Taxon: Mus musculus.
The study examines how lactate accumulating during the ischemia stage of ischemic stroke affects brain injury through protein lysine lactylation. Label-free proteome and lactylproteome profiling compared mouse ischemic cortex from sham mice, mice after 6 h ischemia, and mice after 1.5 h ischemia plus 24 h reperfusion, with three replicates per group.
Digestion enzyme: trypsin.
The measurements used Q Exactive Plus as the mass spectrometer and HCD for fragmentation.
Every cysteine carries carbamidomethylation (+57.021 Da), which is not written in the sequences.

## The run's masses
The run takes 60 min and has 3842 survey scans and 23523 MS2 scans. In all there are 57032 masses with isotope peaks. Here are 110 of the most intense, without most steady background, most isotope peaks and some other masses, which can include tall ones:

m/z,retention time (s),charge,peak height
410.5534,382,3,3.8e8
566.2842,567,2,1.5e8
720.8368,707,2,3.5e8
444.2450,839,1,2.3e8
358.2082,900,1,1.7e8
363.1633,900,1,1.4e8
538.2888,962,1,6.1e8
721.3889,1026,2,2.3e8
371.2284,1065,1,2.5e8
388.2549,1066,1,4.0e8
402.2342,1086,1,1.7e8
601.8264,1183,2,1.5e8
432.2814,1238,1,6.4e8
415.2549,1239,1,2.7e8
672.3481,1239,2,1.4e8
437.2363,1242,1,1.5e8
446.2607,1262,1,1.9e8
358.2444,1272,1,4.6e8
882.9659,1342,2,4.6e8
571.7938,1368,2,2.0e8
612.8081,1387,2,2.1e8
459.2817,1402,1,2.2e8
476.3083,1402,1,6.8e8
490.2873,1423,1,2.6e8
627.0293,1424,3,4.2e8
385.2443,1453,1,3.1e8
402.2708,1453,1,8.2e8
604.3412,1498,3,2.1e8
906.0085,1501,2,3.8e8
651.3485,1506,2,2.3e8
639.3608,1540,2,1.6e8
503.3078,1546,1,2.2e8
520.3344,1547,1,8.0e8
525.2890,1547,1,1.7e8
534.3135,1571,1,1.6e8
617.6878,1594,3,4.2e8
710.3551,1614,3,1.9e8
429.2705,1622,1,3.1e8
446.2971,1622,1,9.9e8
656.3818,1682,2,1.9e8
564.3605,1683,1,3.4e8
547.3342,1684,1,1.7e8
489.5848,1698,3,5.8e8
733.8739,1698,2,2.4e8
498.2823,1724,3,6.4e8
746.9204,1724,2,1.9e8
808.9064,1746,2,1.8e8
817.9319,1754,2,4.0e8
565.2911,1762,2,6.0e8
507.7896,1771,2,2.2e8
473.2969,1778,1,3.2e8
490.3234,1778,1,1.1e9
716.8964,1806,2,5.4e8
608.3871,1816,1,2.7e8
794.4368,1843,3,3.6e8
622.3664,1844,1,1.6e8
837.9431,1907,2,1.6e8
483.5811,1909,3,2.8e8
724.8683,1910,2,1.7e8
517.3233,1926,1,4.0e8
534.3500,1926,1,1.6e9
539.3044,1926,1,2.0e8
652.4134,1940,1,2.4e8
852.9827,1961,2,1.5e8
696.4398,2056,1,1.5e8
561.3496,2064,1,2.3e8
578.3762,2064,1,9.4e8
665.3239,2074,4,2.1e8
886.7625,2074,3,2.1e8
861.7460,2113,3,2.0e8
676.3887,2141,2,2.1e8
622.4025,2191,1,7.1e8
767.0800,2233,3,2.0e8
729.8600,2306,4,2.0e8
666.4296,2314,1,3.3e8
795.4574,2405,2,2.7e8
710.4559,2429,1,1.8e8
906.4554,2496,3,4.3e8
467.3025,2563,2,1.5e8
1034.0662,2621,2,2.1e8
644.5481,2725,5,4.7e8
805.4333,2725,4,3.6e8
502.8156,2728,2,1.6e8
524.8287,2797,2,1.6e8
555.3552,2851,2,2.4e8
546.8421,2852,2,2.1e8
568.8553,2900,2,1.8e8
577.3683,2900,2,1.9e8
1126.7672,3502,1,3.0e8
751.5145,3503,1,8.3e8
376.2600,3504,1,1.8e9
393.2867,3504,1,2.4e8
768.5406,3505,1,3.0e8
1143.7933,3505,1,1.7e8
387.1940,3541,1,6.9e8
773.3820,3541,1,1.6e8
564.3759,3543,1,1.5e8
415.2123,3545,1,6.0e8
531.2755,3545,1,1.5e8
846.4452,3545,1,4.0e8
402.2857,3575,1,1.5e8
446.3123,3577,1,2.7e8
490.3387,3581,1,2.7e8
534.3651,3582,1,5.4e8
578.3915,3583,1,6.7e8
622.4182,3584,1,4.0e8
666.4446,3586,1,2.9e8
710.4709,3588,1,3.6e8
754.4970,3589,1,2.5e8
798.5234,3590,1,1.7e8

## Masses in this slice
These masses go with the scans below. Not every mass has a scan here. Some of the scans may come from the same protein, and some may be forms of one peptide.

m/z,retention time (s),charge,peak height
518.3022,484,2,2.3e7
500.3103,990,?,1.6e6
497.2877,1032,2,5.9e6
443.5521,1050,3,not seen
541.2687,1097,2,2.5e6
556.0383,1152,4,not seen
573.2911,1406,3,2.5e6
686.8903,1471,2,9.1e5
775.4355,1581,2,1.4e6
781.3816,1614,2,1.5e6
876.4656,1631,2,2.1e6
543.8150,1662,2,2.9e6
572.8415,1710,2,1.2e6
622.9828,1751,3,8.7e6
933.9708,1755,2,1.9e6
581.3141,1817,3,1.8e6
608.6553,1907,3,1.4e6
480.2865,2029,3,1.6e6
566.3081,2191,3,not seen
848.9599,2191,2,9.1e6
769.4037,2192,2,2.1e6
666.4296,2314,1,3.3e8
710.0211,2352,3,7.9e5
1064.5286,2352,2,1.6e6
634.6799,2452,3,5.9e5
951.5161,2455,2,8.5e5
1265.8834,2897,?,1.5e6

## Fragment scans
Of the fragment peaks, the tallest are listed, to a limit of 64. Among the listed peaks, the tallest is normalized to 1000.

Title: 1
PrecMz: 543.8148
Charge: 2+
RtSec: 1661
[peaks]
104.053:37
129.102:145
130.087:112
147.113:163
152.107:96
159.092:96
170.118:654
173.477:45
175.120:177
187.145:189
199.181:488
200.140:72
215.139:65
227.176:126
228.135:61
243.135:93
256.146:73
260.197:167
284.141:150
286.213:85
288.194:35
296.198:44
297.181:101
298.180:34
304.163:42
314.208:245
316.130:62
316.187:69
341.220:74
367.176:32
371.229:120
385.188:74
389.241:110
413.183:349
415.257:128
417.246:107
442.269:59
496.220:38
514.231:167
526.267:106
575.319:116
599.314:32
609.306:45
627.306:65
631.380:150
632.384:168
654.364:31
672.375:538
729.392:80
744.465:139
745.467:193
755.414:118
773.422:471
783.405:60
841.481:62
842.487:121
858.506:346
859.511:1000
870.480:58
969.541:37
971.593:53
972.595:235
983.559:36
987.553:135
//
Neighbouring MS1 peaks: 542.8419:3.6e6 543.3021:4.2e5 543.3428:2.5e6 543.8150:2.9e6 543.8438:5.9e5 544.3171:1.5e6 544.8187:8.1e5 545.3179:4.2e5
What it could be: {"VK[hydroxyisobutyryl]TPWELK": 0.90}
Peak assignments:
y1-H2O: 129.102
y1-NH3: 130.087
y1: 147.113
imm(W): 159.092
y2: 260.197
a2: 286.213
b2-H2O: 296.198
b2-NH3: 297.181
b2: 314.208
int. TPW-H2O: 367.176
y3-H2O: 371.229
int. TPW: 385.188
y3: 389.241
int. PWE: 413.183
b3: 415.257
int. TPWE: 514.231
int. PWEL: 526.267
y4: 575.319
y5-H2O: 654.364
y5: 672.375
y6-H2O: 755.414
y6: 773.422
y7-H2O: 969.541
y7: 987.553

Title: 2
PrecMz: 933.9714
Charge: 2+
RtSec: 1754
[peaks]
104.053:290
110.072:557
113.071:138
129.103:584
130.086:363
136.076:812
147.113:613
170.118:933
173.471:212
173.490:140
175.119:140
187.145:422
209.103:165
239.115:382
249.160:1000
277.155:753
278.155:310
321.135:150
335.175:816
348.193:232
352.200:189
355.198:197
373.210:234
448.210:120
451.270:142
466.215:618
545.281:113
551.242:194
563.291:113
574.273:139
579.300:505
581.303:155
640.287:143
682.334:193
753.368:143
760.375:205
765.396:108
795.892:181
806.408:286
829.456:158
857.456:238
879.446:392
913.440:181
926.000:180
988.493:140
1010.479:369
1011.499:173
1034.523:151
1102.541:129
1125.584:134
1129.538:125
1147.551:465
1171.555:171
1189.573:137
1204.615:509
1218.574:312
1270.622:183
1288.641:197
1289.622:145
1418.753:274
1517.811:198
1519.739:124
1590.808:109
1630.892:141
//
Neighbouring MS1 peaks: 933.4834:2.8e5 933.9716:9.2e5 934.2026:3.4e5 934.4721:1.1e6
What it could be: {"LYASK[hydroxyisobutyryl]AHMNSVLMGMK": 0.90}
Peak assignments:
imm(M): 104.053
imm(H): 110.072
y1-H2O: 129.103
y1-NH3: 130.086
imm(Y): 136.076
y1: 147.113
int. AH: 209.103
a2: 249.160
b2: 277.155
y2: 278.155
y3: 335.175
b3: 348.193
int. ASK[hydroxyisobutyryl]-H2O: 355.198
int. ASK[hydroxyisobutyryl]: 373.210
y4: 466.215
y10 2+: 574.273
y5: 579.300
y13 2+: 760.375
y7: 765.396
y14 2+: 795.892
a7: 829.456
b7: 857.456
y8: 879.446
b8: 988.493
y9: 1010.479
b9: 1102.541
y10-H2O: 1129.538
y10: 1147.551
b10-H2O: 1171.555
b10: 1189.573
y11: 1218.574
b11-H2O: 1270.622
b11: 1288.641
y13: 1519.739
y14: 1590.808

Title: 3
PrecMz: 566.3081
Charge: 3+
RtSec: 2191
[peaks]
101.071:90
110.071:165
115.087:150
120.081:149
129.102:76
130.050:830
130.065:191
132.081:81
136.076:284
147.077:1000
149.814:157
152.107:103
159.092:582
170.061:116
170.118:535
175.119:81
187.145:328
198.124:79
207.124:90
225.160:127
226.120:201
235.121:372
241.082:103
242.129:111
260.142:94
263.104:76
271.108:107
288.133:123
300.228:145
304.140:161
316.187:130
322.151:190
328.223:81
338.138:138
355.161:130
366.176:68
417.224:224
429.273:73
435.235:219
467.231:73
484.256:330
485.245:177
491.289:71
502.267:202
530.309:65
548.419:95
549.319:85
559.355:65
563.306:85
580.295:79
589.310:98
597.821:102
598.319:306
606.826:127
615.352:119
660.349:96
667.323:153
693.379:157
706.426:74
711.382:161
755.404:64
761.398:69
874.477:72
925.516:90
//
What it could be: {"WTK[hydroxyisobutyryl]IYLPHSLPQQ": 0.90}
Peak assignments:
imm(Q): 101.071
imm(H): 110.071
y1-NH3: 130.050
imm(Y): 136.076
y1: 147.077
imm(W): 159.092
int. PQ-CO: 198.124
int. PH-CO: 207.124
int. PQ: 226.120
int. PH: 235.121
a2: 260.142
b2: 288.133
int. K[hydroxyisobutyryl]I-CO: 300.228
int. PHS-H2O: 304.140
int. TK[hydroxyisobutyryl]: 316.187
int. PHS: 322.151
int. K[hydroxyisobutyryl]I: 328.223
y3-NH3: 355.161
int. TK[hydroxyisobutyryl]I: 429.273
int. LPHS: 435.235
b3-H2O: 484.256
b3-NH3: 485.245
int. K[hydroxyisobutyryl]IY: 491.289
b3: 502.267
b8 2+: 563.306
b9-H2O 2+: 597.821
b9 2+: 606.826
b4: 615.352
int. PHSLPQ: 660.349
b6-NH3: 874.477

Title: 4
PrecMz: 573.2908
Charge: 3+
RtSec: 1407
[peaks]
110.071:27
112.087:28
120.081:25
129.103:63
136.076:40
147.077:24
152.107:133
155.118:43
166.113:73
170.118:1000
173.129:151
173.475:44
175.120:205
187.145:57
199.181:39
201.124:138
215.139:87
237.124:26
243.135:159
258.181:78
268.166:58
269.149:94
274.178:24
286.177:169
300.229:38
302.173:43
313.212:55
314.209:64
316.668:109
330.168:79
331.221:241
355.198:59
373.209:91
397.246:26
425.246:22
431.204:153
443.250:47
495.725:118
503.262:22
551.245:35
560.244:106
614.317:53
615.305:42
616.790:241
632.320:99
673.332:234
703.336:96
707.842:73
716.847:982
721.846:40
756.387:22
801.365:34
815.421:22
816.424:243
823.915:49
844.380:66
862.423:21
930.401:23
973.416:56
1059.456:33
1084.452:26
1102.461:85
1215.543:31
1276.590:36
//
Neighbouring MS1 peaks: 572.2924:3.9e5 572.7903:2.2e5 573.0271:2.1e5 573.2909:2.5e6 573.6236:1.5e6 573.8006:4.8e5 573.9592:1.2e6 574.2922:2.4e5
What it could be: {"AK[hydroxyisobutyryl]SLIEEGGDWDRR": 0.90}
Peak assignments:
imm(R-NH3): 112.087
y2 2+: 166.113
int. SL-CO: 173.129
y1: 175.120
int. SL: 201.124
int. IE-CO: 215.139
int. IE: 243.135
a2: 258.181
b2-H2O: 268.166
b2-NH3: 269.149
int. K[hydroxyisobutyryl]S-CO: 274.178
b2: 286.177
int. K[hydroxyisobutyryl]S: 302.173
y2-H2O: 313.212
int. SLI: 314.209
y4 2+: 316.668
y2: 331.221
b3-H2O: 355.198
b3: 373.209
y7 2+: 431.204
int. SLIE: 443.250
y8 2+: 495.725
y9-H2O 2+: 551.245
y9 2+: 560.244
y4-H2O: 614.317
y4-NH3: 615.305
y10 2+: 616.790
y4: 632.320
y11 2+: 673.332
y12-H2O 2+: 707.842
y12 2+: 716.847
y13 2+: 823.915
y7-NH3: 844.380
y8-NH3: 973.416
y9-NH3: 1102.461
y10-NH3: 1215.543

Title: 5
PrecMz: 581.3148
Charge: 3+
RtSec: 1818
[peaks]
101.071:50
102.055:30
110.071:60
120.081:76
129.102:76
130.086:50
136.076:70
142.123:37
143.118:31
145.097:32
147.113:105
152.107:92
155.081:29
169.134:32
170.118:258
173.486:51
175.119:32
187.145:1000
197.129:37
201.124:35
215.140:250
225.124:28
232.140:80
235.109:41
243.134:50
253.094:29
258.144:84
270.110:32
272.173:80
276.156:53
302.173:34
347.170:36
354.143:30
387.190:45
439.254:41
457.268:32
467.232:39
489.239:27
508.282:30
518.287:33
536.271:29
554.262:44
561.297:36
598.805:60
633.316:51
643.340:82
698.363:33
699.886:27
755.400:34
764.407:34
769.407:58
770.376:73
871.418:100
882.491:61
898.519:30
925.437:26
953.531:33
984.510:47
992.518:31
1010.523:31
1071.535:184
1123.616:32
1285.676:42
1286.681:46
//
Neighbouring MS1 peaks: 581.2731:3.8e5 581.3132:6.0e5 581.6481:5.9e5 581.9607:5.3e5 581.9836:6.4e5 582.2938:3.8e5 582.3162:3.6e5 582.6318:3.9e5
What it could be: {"TIEIK[hydroxyisobutyryl]SITHDIEEK": 0.90}
Peak assignments:
imm(E): 102.055
imm(H): 110.071
y1-H2O: 129.102
y1-NH3: 130.086
y1: 147.113
a2: 187.145
b2-H2O: 197.129
int. SI: 201.124
b2: 215.140
int. IE-H2O: 225.124
int. IE: 243.134
int. HD: 253.094
y2-H2O: 258.144
y2: 276.156
int. K[hydroxyisobutyryl]S: 302.173
int. THD: 354.143
y3-H2O: 387.190
b4-H2O: 439.254
b4: 457.268
y4: 518.287
y9 2+: 536.271
y5: 633.316
y10 2+: 643.340
y11 2+: 699.886
y12-H2O 2+: 755.400
y12 2+: 764.407
y6: 770.376
y7: 871.418
y8: 984.510
y9: 1071.535
y10: 1285.676
y10 iso1: 1286.681

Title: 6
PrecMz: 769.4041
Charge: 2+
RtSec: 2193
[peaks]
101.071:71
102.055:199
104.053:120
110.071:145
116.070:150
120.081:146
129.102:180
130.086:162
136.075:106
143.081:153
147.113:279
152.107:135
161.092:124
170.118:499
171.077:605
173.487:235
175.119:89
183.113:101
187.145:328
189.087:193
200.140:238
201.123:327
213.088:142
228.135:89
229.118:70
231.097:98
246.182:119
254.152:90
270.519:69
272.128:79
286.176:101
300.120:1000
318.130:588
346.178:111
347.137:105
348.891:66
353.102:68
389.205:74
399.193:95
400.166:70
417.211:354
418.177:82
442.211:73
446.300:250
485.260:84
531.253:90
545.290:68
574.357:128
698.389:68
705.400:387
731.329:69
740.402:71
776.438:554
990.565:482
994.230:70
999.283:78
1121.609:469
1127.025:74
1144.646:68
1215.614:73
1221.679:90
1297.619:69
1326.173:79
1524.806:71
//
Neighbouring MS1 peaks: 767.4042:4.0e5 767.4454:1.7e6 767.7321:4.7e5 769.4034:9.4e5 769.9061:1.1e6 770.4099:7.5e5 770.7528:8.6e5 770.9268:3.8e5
What it could be: {"STEVMK[hydroxyisobutyryl]AMQSLVK": 0.90}
Peak assignments:
imm(Q): 101.071
imm(E): 102.055
imm(M): 104.053
y1-H2O: 129.102
y1-NH3: 130.086
y1: 147.113
a2: 161.092
b2-H2O: 171.077
int. SL-H2O: 183.113
b2: 189.087
int. SL: 201.123
int. TE-H2O: 213.088
int. EV: 229.118
int. TE: 231.097
y2: 246.182
int. K[hydroxyisobutyryl]A: 286.176
b3-H2O: 300.120
b3: 318.130
int. MK[hydroxyisobutyryl]: 346.178
int. MQS: 347.137
b4-H2O: 399.193
b7 2+: 417.211
int. AMQS: 418.177
y4: 446.300
y5: 574.357
y6: 705.400
y7: 776.438
y8: 990.565
y9: 1121.609

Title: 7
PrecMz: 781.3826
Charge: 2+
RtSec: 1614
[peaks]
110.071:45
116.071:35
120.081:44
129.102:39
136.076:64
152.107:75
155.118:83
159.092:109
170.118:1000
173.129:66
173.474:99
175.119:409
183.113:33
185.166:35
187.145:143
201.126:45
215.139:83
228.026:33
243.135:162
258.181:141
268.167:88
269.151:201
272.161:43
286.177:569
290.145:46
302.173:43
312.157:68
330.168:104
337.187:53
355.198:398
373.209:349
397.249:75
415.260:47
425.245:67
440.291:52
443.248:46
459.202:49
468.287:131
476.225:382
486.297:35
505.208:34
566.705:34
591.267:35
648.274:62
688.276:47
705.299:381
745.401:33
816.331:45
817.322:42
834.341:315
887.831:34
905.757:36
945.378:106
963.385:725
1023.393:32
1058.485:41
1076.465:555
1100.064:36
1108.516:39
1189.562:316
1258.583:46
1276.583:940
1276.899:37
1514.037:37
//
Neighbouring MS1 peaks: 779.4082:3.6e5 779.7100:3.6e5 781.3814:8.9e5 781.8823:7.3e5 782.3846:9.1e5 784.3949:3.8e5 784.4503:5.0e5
Compared with scan 4, the neutral mass is about 156.10 Da lighter. The peaks in common include scan 4's b2, b3 and y1. Moved by the same mass: scan 4's y4 to 476.225 (y3 here).
What it could be: {"AK[hydroxyisobutyryl]SLIEEGGDWDR": 0.90}
Peak assignments:
imm(W): 159.092
int. SL-CO: 173.129
y1: 175.119
int. SL-H2O: 183.113
int. SL: 201.126
int. IE-CO: 215.139
int. IE: 243.135
a2: 258.181
b2-H2O: 268.167
b2-NH3: 269.151
b2: 286.177
y2: 290.145
int. K[hydroxyisobutyryl]S: 302.173
b3-H2O: 355.198
b3: 373.209
int. K[hydroxyisobutyryl]SL: 415.260
int. SLIE: 443.248
y3-NH3: 459.202
b4-H2O: 468.287
y3: 476.225
b4: 486.297
y5: 648.274
y6-NH3: 688.276
y6: 705.299
y7-H2O: 816.331
y7-NH3: 817.322
y7: 834.341
y8-H2O: 945.378
y8: 963.385
y9: 1076.465
y10: 1189.562
y11-H2O: 1258.583
y11: 1276.583

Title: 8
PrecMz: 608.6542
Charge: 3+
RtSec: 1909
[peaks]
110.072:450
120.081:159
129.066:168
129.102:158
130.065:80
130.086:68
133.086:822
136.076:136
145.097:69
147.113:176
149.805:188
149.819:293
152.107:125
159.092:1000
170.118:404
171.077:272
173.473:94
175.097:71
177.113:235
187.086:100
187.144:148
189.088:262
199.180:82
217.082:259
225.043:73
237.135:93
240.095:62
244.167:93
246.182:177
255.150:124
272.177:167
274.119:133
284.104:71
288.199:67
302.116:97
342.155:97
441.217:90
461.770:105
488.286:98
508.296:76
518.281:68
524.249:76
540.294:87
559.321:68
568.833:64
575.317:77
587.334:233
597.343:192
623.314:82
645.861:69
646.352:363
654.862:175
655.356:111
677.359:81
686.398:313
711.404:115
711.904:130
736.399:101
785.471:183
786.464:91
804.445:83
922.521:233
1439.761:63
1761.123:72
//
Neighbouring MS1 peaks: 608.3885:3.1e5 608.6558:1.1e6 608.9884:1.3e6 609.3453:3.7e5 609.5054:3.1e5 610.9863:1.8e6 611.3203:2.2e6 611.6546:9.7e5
What it could be: {"TDWLDGK[hydroxyisobutyryl]HVVFGHVK": 0.90}
Peak assignments:
imm(H): 110.072
imm(F): 120.081
y1-H2O: 129.102
y1-NH3: 130.086
y1: 147.113
imm(W): 159.092
a2: 189.088
b2: 217.082
int. HV: 237.135
y2: 246.182
int. DW-CO: 274.119
int. DW: 302.116
int. FGH: 342.155
y8 2+: 461.770
int. DGK[hydroxyisobutyryl]H: 524.249
y9 2+: 568.833
y5: 587.334
y10 2+: 597.343
y11-H2O 2+: 645.861
y11-NH3 2+: 646.352
y11 2+: 654.862
y6: 686.398
y12 2+: 711.404
y12 2+ iso1: 711.904
y7: 785.471
y13 2+: 804.445
y8: 922.521

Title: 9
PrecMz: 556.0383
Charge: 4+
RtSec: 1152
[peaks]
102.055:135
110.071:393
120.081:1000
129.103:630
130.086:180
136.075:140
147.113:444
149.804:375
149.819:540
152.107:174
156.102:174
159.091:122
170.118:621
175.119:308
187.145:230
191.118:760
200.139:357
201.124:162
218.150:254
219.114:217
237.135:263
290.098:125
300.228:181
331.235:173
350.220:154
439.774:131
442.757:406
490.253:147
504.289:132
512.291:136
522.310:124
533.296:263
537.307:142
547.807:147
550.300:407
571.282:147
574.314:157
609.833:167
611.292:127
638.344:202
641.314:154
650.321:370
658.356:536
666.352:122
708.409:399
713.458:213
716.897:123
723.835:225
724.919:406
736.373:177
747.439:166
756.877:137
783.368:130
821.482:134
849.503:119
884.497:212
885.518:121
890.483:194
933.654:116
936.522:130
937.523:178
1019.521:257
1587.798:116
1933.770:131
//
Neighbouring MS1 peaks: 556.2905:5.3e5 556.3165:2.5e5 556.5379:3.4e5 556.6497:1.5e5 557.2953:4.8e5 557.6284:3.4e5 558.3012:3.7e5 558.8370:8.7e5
What it could be: {"VHLAEPSGDPAKECK[hydroxyisobutyryl]EIVR": 0.80}
Peak assignments:
imm(E): 102.055
imm(H): 110.071
y1: 175.119
b2: 237.135
b3: 350.220
b5: 550.300
y8 2+: 574.314
y9 2+: 609.833
y10 2+: 658.356
y6: 890.483
y7: 1019.521

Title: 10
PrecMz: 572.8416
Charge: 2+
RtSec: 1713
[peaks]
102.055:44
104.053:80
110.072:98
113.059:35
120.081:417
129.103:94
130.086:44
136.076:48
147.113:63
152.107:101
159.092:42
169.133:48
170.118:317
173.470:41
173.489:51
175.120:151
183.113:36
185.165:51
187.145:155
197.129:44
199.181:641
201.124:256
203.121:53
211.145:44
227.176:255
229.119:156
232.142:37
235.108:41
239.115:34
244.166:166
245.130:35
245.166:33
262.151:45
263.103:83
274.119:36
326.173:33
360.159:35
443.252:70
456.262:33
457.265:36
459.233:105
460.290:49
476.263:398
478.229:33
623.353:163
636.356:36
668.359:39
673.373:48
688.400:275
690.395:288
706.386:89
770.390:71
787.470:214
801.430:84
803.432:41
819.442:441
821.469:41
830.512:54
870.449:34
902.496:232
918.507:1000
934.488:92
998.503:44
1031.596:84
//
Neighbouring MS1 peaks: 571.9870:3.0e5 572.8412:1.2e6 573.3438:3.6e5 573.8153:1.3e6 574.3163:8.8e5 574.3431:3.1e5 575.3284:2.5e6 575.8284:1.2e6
What it could be: {"IIVEK[hydroxyisobutyryl]PFGR": 0.90}
Peak assignments:
imm(E): 102.055
imm(F): 120.081
y1: 175.120
a2: 199.181
int. VE-CO: 201.124
b2: 227.176
int. VE: 229.119
y2: 232.142
int. PF: 245.130
int. VEK[hydroxyisobutyryl]: 443.252
y4-NH3: 459.233
y4: 476.263
y5-NH3: 673.373
y5: 690.395
y6-H2O: 801.430
y6: 819.442
y7: 918.507
y8: 1031.596

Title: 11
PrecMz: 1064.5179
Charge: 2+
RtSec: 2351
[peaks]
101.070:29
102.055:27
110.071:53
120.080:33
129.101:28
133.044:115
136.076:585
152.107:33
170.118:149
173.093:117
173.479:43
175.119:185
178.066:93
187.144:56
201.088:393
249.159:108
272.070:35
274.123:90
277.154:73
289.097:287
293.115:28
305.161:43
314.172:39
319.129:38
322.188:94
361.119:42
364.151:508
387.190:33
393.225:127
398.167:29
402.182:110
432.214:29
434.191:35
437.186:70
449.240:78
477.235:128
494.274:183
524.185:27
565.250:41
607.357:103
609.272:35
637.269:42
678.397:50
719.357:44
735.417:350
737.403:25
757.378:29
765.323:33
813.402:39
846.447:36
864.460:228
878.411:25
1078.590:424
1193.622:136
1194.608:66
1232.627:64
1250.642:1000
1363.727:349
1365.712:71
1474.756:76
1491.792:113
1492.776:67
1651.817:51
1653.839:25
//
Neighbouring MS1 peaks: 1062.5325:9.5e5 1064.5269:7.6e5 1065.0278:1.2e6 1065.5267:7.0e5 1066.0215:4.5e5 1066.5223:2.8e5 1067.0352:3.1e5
What it could be: {"AEYLCQIGDK[hydroxyisobutyryl]EGALTAFR": 0.90}
Peak assignments:
imm(Q): 101.070
imm(E): 102.055
imm(F): 120.080
imm(C(cam)): 133.044
imm(Y): 136.076
a2: 173.093
y1: 175.119
b2: 201.088
int. YL-CO: 249.159
int. LC: 274.123
int. YL: 277.154
int. CQ: 289.097
int. EY: 293.115
y2-NH3: 305.161
y2: 322.188
b3: 364.151
int. GDK[hydroxyisobutyryl]: 387.190
y3: 393.225
int. LCQ: 402.182
int. YLC: 437.186
a4: 449.240
b4: 477.235
y4: 494.274
int. YLCQ: 565.250
y5: 607.357
a5: 609.272
b5: 637.269
y6: 678.397
y7: 735.417
b6: 765.323
y8-H2O: 846.447
y8: 864.460
b7: 878.411
y9: 1078.590
y10: 1193.622
y11-H2O: 1232.627
y11: 1250.642
y12: 1363.727
y13-NH3: 1474.756
y13: 1491.792
y14: 1651.817

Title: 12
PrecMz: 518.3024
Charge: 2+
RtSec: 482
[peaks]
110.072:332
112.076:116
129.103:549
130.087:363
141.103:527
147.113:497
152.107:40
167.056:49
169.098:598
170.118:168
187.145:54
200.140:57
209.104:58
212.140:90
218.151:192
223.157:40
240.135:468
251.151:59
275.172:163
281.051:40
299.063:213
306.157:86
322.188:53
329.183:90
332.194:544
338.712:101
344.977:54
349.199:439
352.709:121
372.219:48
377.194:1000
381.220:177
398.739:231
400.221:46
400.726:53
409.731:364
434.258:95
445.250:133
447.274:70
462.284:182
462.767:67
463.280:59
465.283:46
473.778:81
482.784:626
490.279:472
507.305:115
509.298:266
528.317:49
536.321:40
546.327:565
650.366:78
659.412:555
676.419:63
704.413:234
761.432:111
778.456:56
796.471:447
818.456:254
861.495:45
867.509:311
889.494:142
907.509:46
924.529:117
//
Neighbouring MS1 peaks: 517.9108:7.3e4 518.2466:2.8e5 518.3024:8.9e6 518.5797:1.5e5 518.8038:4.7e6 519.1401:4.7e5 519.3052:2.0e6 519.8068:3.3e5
What it could be: {"KM[Oxidation]TLK[hydroxyisobutyryl]ANK": 0.30, "KM[Oxidation]TLK[hydroxyisobutyryl]NAK": 0.15}
These differ by one swap of neighbours.
Peak assignments under the best match:
y1-H2O: 129.103
y1-NH3: 130.087
y1: 147.113
b2-CH4SO: 212.140
y3: 332.194
a3: 349.199
b5 2+: 352.709
y6-NH3 2+: 372.219
b3: 377.194
b7 2+: 445.250
a4: 462.284
b4: 490.279
precursor-H2O 2+: 509.298
y4: 546.327
y5: 659.412
a5: 676.419
b5: 704.413
a7: 861.495
b7: 889.494
y7: 907.509

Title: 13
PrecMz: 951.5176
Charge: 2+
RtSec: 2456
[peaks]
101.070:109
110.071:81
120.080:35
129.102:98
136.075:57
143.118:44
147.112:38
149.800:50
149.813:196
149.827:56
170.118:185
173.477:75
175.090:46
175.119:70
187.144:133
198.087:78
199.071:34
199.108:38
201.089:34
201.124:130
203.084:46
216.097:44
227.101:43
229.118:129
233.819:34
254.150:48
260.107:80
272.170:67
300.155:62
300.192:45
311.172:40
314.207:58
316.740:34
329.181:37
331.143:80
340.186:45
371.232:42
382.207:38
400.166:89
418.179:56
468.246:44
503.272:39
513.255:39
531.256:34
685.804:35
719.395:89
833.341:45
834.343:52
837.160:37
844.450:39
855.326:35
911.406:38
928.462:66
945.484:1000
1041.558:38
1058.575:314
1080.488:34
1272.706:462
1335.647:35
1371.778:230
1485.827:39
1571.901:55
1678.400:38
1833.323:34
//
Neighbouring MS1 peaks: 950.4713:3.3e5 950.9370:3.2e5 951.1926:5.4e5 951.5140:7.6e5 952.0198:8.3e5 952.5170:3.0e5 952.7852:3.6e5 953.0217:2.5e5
What it could be: {"AMQSLVK[hydroxyisobutyryl]IPEIQATMR": 0.90}
Peak assignments:
imm(Q): 101.070
a2: 175.090
y1: 175.119
int. QS-H2O: 198.087
int. SL: 201.124
b2: 203.084
int. QS: 216.097
int. MQ: 260.107
int. SLV: 300.192
int. QSL-H2O: 311.172
int. VK[hydroxyisobutyryl]: 314.207
int. QSL: 329.181
b3: 331.143
int. IPE: 340.186
b4-H2O: 400.166
b4: 418.179
int. PEIQ: 468.246
b5-H2O: 513.255
b5: 531.256
y6: 719.395
b7: 844.450
y8-NH3: 928.462
y8: 945.484
y9-NH3: 1041.558
y9: 1058.575
y10: 1272.706
y11: 1371.778
y13: 1571.901

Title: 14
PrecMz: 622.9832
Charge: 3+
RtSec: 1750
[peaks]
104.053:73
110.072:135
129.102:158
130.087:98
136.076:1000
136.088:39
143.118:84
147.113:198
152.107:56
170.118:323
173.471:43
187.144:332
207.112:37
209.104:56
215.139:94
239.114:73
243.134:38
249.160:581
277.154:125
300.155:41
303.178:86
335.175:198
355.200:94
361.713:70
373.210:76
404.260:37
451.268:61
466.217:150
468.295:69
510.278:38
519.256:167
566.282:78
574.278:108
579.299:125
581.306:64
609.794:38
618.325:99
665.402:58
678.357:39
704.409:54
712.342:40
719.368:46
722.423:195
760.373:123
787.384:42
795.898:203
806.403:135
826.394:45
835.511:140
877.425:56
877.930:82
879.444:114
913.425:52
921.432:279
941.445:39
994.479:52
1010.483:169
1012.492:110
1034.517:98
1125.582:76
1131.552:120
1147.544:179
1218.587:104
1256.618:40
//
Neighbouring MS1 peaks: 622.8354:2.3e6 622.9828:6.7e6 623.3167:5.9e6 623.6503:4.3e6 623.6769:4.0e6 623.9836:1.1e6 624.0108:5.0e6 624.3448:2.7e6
The same neutral mass as scan 2, at another charge and at about the same time. The peaks in common include that scan's y5, y8, y9, y10, y10 2+, y11, y13 2+ and y14 2+.
What it could be: {"LYASK[hydroxyisobutyryl]AHMNSVLMGMK": 0.90}
Peak assignments:
imm(M): 104.053
imm(H): 110.072
y1-H2O: 129.102
y1-NH3: 130.087
imm(Y): 136.076
y1: 147.113
int. AH: 209.104
a2: 249.160
b2: 277.154
y3: 335.175
int. ASK[hydroxyisobutyryl]-H2O: 355.200
int. ASK[hydroxyisobutyryl]: 373.210
y4: 466.217
y10 2+: 574.278
y5: 579.299
y11 2+: 609.794
y13 2+: 760.373
y14-NH3 2+: 787.384
y14 2+: 795.898
y15 2+: 877.425
y15 2+ iso1: 877.930
y8: 879.444
y9: 1010.483
y10: 1147.544
y11: 1218.587

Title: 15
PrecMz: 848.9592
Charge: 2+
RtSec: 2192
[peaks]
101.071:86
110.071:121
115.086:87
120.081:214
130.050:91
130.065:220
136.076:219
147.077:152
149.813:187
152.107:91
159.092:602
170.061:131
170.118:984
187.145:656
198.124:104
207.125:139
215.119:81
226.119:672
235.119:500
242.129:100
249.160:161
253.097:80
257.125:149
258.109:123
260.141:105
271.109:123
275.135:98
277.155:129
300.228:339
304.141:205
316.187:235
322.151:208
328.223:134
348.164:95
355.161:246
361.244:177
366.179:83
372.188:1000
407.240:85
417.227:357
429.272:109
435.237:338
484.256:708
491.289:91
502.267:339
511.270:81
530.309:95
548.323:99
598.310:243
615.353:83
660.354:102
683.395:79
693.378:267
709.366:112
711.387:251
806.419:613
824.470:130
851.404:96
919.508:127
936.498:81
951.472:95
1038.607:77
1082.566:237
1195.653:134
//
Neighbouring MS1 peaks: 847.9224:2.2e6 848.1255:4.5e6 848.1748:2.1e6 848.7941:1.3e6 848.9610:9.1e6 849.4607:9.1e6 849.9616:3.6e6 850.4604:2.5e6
The same neutral mass as scan 3, at another charge and at about the same time. Shared peaks include that scan's b3, b4 and y1.
What it could be: {"WTK[hydroxyisobutyryl]IYLPHSLPQQ": 0.90}
Peak assignments:
imm(Q): 101.071
imm(H): 110.071
y1-NH3: 130.050
imm(Y): 136.076
y1: 147.077
imm(W): 159.092
y2-H2O: 257.125
y2-NH3: 258.109
a2: 260.141
y2: 275.135
int. PHS-H2O: 304.141
int. PHS: 322.151
y3-NH3: 355.161
y3: 372.188
int. TK[hydroxyisobutyryl]I: 429.272
int. LPHS: 435.237
b3-H2O: 484.256
int. K[hydroxyisobutyryl]IY: 491.289
b3: 502.267
int. YLPH: 511.270
b9-NH3 2+: 598.310
b4: 615.353
y6: 709.366
y7: 806.419
y8: 919.508
y9: 1082.566
y10: 1195.653

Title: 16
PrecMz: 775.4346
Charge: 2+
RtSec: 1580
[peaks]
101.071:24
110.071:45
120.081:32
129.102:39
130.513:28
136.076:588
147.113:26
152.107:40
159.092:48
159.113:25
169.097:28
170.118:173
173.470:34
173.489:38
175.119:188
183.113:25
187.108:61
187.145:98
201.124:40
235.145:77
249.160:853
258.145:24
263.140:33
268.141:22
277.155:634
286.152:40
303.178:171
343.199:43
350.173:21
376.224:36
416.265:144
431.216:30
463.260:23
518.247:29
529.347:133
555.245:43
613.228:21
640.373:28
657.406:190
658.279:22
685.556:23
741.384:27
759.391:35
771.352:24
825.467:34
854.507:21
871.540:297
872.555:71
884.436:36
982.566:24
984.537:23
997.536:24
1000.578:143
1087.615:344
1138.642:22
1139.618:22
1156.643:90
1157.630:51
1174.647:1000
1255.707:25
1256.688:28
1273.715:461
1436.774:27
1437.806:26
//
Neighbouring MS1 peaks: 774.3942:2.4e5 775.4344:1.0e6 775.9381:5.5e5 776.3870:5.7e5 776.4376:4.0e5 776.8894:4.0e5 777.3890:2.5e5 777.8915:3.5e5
What it could be: {"LYVSSEK[hydroxyisobutyryl]QLIQR": 0.90}
Peak assignments:
imm(Q): 101.071
imm(Y): 136.076
int. VS-CO: 159.113
int. VS-H2O: 169.097
y1: 175.119
int. VS: 187.108
int. YV-CO: 235.145
a2: 249.160
int. YV: 263.140
b2: 277.155
y2-NH3: 286.152
y2: 303.178
int. K[hydroxyisobutyryl]Q: 343.199
int. YVS: 350.173
b3: 376.224
y3: 416.265
int. SEK[hydroxyisobutyryl]: 431.216
b4: 463.260
int. SSEK[hydroxyisobutyryl]: 518.247
y4: 529.347
y5-NH3: 640.373
y5: 657.406
y6-NH3: 854.507
y6: 871.540
y7-H2O: 982.566
y7: 1000.578
y8: 1087.615
y9-H2O: 1156.643
y9-NH3: 1157.630
y9: 1174.647
y10-H2O: 1255.707
y10-NH3: 1256.688
y10: 1273.715
y11: 1436.774

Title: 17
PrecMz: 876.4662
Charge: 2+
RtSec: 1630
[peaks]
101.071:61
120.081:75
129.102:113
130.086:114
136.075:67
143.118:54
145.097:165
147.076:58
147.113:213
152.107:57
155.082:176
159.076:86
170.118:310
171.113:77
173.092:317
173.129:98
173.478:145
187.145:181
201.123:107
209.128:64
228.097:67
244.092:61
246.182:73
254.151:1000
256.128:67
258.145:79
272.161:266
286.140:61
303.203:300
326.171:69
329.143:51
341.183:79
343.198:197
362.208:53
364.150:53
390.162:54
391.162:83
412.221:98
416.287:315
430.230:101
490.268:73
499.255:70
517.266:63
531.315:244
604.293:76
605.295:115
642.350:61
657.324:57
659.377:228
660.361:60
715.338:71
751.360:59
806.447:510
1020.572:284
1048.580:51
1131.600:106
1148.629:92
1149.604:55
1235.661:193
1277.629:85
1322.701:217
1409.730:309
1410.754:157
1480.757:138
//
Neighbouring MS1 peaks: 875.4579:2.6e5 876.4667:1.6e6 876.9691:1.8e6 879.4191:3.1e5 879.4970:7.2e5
What it could be: {"ATVASSSQK[hydroxyisobutyryl]FQDLGVK": 0.90}
Peak assignments:
imm(Q): 101.071
imm(F): 120.081
y1-H2O: 129.102
y1-NH3: 130.086
int. VA-CO: 143.118
a2: 145.097
y1: 147.113
b2-H2O: 155.082
int. AS: 159.076
int. VA: 171.113
b2: 173.092
int. TV-CO: 173.129
int. TV: 201.123
int. QD: 244.092
y2: 246.182
b3-H2O: 254.151
int. VAS: 258.145
b3: 272.161
int. DLG: 286.140
y3: 303.203
b4: 343.198
int. K[hydroxyisobutyryl]F: 362.208
int. SSSQ: 390.162
int. FQD: 391.162
b5-H2O: 412.221
y4: 416.287
b5: 430.230
int. QK[hydroxyisobutyryl]F: 490.268
b6-H2O: 499.255
b6: 517.266
y5: 531.315
b7: 604.293
int. K[hydroxyisobutyryl]FQD: 605.295
y6-NH3: 642.350
y6: 659.377
y7: 806.447
y8: 1020.572
y9-NH3: 1131.600
y9: 1148.629
y10: 1235.661
y11: 1322.701
y12: 1409.730
y13: 1480.757

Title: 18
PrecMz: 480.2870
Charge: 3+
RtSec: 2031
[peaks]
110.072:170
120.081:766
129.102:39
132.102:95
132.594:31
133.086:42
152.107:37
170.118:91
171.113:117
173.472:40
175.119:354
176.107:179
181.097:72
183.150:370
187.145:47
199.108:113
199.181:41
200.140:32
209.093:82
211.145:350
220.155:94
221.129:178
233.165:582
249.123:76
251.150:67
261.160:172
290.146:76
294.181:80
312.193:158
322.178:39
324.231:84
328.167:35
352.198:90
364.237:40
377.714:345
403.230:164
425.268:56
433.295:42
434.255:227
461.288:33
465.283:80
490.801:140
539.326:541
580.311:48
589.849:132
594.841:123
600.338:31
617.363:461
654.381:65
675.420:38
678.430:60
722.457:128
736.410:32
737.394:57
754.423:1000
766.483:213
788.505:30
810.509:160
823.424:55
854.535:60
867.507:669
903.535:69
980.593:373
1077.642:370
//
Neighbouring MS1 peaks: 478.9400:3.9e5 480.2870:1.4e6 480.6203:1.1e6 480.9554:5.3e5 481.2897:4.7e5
What it could be: {"IFTPLLHK[hydroxyisobutyryl]IDR": 0.90}
Peak assignments:
imm(H): 110.072
imm(F): 120.081
int. TP-CO: 171.113
y1: 175.119
int. TP-H2O: 181.097
int. PL-CO: 183.150
int. TP: 199.108
int. PL: 211.145
int. FT-CO: 221.129
a2: 233.165
int. FT: 249.123
int. LH: 251.150
b2: 261.160
y2: 290.146
int. TPL-H2O: 294.181
int. TPL: 312.193
int. PLL: 324.231
int. HK[hydroxyisobutyryl]: 352.198
int. LLH: 364.237
y5 2+: 377.714
y3: 403.230
y6 2+: 434.255
int. PLLH: 461.288
int. LHK[hydroxyisobutyryl]: 465.283
y7 2+: 490.801
y8 2+: 539.326
int. HK[hydroxyisobutyryl]ID: 580.311
y9 2+: 589.849
y4-NH3: 600.338
y4: 617.363
y10-H2O 2+: 654.381
int. PLLHK[hydroxyisobutyryl]: 675.420
y5-H2O: 736.410
y5-NH3: 737.394
y5: 754.423
int. PLLHK[hydroxyisobutyryl]I: 788.505
y6: 867.507
y7: 980.593
y8: 1077.642

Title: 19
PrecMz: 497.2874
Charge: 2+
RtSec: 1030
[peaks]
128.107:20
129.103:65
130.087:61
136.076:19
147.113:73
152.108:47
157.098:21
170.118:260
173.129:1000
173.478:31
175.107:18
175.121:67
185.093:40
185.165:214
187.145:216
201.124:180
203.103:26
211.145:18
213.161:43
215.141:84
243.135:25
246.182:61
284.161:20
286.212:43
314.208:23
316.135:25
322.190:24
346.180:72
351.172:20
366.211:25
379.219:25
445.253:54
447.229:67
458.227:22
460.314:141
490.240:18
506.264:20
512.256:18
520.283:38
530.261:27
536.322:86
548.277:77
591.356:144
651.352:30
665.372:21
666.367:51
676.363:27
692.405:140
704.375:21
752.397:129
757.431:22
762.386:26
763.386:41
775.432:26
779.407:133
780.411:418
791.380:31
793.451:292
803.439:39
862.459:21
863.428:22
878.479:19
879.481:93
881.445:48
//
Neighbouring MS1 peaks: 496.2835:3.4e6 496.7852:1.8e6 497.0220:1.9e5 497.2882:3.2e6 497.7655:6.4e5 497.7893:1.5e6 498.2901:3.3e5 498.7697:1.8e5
What it could be: {"SLTTMK[hydroxyisobutyryl]VK": 0.90}
Peak assignments:
y1-H2O: 129.103
y1-NH3: 130.087
y1: 147.113
a2: 173.129
int. TT-CO: 175.107
int. TT-H2O: 185.093
int. LT-CO: 187.145
b2: 201.124
int. TT: 203.103
int. LT: 215.141
y2: 246.182
b3-H2O: 284.161
int. K[hydroxyisobutyryl]V-CO: 286.212
int. K[hydroxyisobutyryl]V: 314.208
int. MK[hydroxyisobutyryl]: 346.180
int. MK[hydroxyisobutyryl]V: 445.253
int. TMK[hydroxyisobutyryl]: 447.229
y3: 460.314
int. TTMK[hydroxyisobutyryl]: 548.277
y4: 591.356
y5: 692.405
y6: 793.451

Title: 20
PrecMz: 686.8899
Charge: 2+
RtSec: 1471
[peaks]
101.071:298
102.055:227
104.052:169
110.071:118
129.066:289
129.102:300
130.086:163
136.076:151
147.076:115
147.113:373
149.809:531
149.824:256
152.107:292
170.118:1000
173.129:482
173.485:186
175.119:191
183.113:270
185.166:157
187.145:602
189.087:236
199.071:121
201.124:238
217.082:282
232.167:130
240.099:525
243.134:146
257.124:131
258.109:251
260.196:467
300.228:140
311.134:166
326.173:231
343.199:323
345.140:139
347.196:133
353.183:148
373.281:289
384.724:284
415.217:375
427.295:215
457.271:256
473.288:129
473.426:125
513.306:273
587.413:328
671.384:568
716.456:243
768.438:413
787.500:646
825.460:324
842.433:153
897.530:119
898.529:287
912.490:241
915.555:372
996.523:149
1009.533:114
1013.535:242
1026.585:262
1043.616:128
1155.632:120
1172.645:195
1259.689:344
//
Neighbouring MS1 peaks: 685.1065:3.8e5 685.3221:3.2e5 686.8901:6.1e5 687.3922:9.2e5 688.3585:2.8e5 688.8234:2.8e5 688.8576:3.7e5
What it could be: {"ISEQQAEK[hydroxyisobutyryl]ILK": 0.90}
Peak assignments:
imm(Q): 101.071
imm(E): 102.055
y1-H2O: 129.102
y1-NH3: 130.086
y1: 147.113
a2: 173.129
b2-H2O: 183.113
b2: 201.124
y2: 260.196
int. SEQ: 345.140
y3: 373.281
int. AEK[hydroxyisobutyryl]: 415.217
y8-H2O 2+: 513.306
y4: 587.413
y5: 716.456
y6: 787.500
y7-H2O: 897.530
y7-NH3: 898.529
y7: 915.555
y8-NH3: 1026.585
y8: 1043.616
y9-NH3: 1155.632
y9: 1172.645
y10: 1259.689

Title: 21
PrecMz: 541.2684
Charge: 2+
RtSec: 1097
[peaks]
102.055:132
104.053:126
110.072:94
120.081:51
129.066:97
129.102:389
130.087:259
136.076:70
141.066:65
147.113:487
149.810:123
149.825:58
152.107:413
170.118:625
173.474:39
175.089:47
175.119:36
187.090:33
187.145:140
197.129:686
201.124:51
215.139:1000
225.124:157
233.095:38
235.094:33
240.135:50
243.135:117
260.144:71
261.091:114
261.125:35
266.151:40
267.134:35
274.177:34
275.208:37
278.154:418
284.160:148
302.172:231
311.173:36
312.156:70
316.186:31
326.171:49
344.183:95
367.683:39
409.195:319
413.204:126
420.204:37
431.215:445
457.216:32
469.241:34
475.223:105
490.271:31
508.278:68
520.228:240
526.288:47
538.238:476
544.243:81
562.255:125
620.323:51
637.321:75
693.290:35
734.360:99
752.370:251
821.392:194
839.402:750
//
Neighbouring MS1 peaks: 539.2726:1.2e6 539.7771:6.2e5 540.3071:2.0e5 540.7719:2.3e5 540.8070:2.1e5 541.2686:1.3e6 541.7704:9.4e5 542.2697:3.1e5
What it could be: {"ELSK[hydroxyisobutyryl]EMMK": 0.90}
Peak assignments:
a1: 102.055
imm(M): 104.053
y1-H2O: 129.102
y1-NH3: 130.087
y1: 147.113
int. LS: 201.124
a2: 215.139
b2-H2O: 225.124
int. EM-CO: 233.095
b2: 243.135
y2-H2O: 260.144
int. EM: 261.091
y2-NH3: 261.125
y2: 278.154
a3: 302.172
b3-H2O: 312.156
int. K[hydroxyisobutyryl]E-CO: 316.186
int. K[hydroxyisobutyryl]E-H2O: 326.171
int. K[hydroxyisobutyryl]E: 344.183
y5-H2O 2+: 367.683
y3: 409.195
int. SK[hydroxyisobutyryl]E-H2O: 413.204
y6 2+: 420.204
int. SK[hydroxyisobutyryl]E: 431.215
int. K[hydroxyisobutyryl]EM-H2O: 457.216
int. K[hydroxyisobutyryl]EM: 475.223
y4-H2O: 520.228
b4-H2O: 526.288
y4: 538.238
int. SK[hydroxyisobutyryl]EM: 562.255
y5-H2O: 734.360
y5: 752.370
y6-H2O: 821.392
y6: 839.402

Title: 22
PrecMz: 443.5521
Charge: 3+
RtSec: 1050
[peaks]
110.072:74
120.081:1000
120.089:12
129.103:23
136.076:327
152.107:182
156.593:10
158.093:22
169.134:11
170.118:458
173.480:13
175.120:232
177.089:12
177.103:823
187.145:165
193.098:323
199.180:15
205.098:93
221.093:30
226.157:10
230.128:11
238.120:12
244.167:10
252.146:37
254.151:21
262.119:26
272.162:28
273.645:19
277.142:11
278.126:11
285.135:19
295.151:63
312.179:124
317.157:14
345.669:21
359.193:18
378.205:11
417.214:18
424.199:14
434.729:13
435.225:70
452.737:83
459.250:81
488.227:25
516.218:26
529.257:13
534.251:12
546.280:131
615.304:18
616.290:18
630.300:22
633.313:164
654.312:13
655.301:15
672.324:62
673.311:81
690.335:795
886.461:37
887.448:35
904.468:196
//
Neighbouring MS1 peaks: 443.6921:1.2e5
What it could be: {"GFGYK[Lactyl]GSTFHR": 0.70, "GFGYK[Lactyl]GTSFHR": 0.20}
These differ by one swap of neighbours.
Peak assignments under the best match:
imm(H): 110.072
imm(F): 120.081
imm(Y): 136.076
y2 2+: 156.593
y1-NH3: 158.093
y1: 175.120
a2: 177.103
int. GY-CO: 193.098
b2: 205.098
int. GY: 221.093
y3 2+: 230.128
b3: 262.119
int. FH: 285.135
y2-NH3: 295.151
y2: 312.179
y7 2+: 452.737
y3: 459.250
y5-NH3: 630.300
y7-H2O: 886.461
y7-NH3: 887.448
y7: 904.468

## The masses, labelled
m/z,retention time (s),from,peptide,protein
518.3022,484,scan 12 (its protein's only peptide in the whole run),KM[Oxidation]TLK[hydroxyisobutyryl]ANK (only a guess),"Lcor, if the peptide is right (rests on one peptide)"
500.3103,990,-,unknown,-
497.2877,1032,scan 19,SLTTMK[hydroxyisobutyryl]VK,Mtatp8
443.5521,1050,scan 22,GFGYK[Lactyl]GSTFHR (uncertain),"Ppif, if the peptide is right"
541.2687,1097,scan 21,ELSK[hydroxyisobutyryl]EMMK,Chmp3
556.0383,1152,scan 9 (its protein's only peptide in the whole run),VHLAEPSGDPAKECK[hydroxyisobutyryl]EIVR (uncertain),"Phpt1, if the peptide is right (rests on one peptide)"
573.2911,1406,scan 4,AK[hydroxyisobutyryl]SLIEEGGDWDRR,Psmd6
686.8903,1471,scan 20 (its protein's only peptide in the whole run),ISEQQAEK[hydroxyisobutyryl]ILK,Slc25a25 (rests on one peptide)
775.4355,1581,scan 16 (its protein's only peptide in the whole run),LYVSSEK[hydroxyisobutyryl]QLIQR,Gapvd1 (rests on one peptide)
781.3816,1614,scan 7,AK[hydroxyisobutyryl]SLIEEGGDWDR,Psmd6
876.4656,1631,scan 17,ATVASSSQK[hydroxyisobutyryl]FQDLGVK,Septin9
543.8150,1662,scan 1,VK[hydroxyisobutyryl]TPWELK,Mtatp8
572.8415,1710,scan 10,IIVEK[hydroxyisobutyryl]PFGR,G6pdx (or a close relative)
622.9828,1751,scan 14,LYASK[hydroxyisobutyryl]AHMNSVLMGMK,Chmp3
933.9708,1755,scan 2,LYASK[hydroxyisobutyryl]AHMNSVLMGMK,Chmp3
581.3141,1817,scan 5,TIEIK[hydroxyisobutyryl]SITHDIEEK,Septin9
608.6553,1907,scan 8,TDWLDGK[hydroxyisobutyryl]HVVFGHVK,Ppif
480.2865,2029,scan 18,IFTPLLHK[hydroxyisobutyryl]IDR,G6pdx
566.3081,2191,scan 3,WTK[hydroxyisobutyryl]IYLPHSLPQQ,Mtatp8
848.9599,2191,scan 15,WTK[hydroxyisobutyryl]IYLPHSLPQQ,Mtatp8
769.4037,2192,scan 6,STEVMK[hydroxyisobutyryl]AMQSLVK,Chmp3
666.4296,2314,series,"likely a PEG-type polymer or detergent, in a series with steps of C2H4O",-
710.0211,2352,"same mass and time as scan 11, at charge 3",AEYLCQIGDK[hydroxyisobutyryl]EGALTAFR,Psmd6
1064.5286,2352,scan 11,AEYLCQIGDK[hydroxyisobutyryl]EGALTAFR,Psmd6
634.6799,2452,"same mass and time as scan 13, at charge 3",AMQSLVK[hydroxyisobutyryl]IPEIQATMR,Chmp3
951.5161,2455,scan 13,AMQSLVK[hydroxyisobutyryl]IPEIQATMR,Chmp3
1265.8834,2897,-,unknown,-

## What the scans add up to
- Scans 1, 3, 15 and 19: 3 peptides of ATP synthase F(0) complex subunit 8 (Mtatp8, P03930). These scans cover residues 41-67 of its 67 residues.
- Scans 2, 6, 13, 14 and 21: 4 peptides of Charged multivesicular body protein 3 (Chmp3, Q9CQ10). These scans cover residues 77-92 and 107-136 of its 224 residues.
- Scans 4, 7 and 11: 3 peptides of 26S proteasome non-ATPase regulatory subunit 6 (Psmd6, Q99JI4). These scans cover residues 108-125 and 164-177 of its 389 residues.
- Scans 5 and 17: 2 peptides of Septin-9 (Septin9, Q80UG5). These scans cover residues 54-69 and 337-350 of its 583 residues.
- Scans 10 and 18: 2 peptides of Glucose-6-phosphate 1-dehydrogenase X (G6pdx, Q00612). These scans cover residues 167-175 and 464-474 of its 515 residues. 1 of the peptides could also come from a close relative.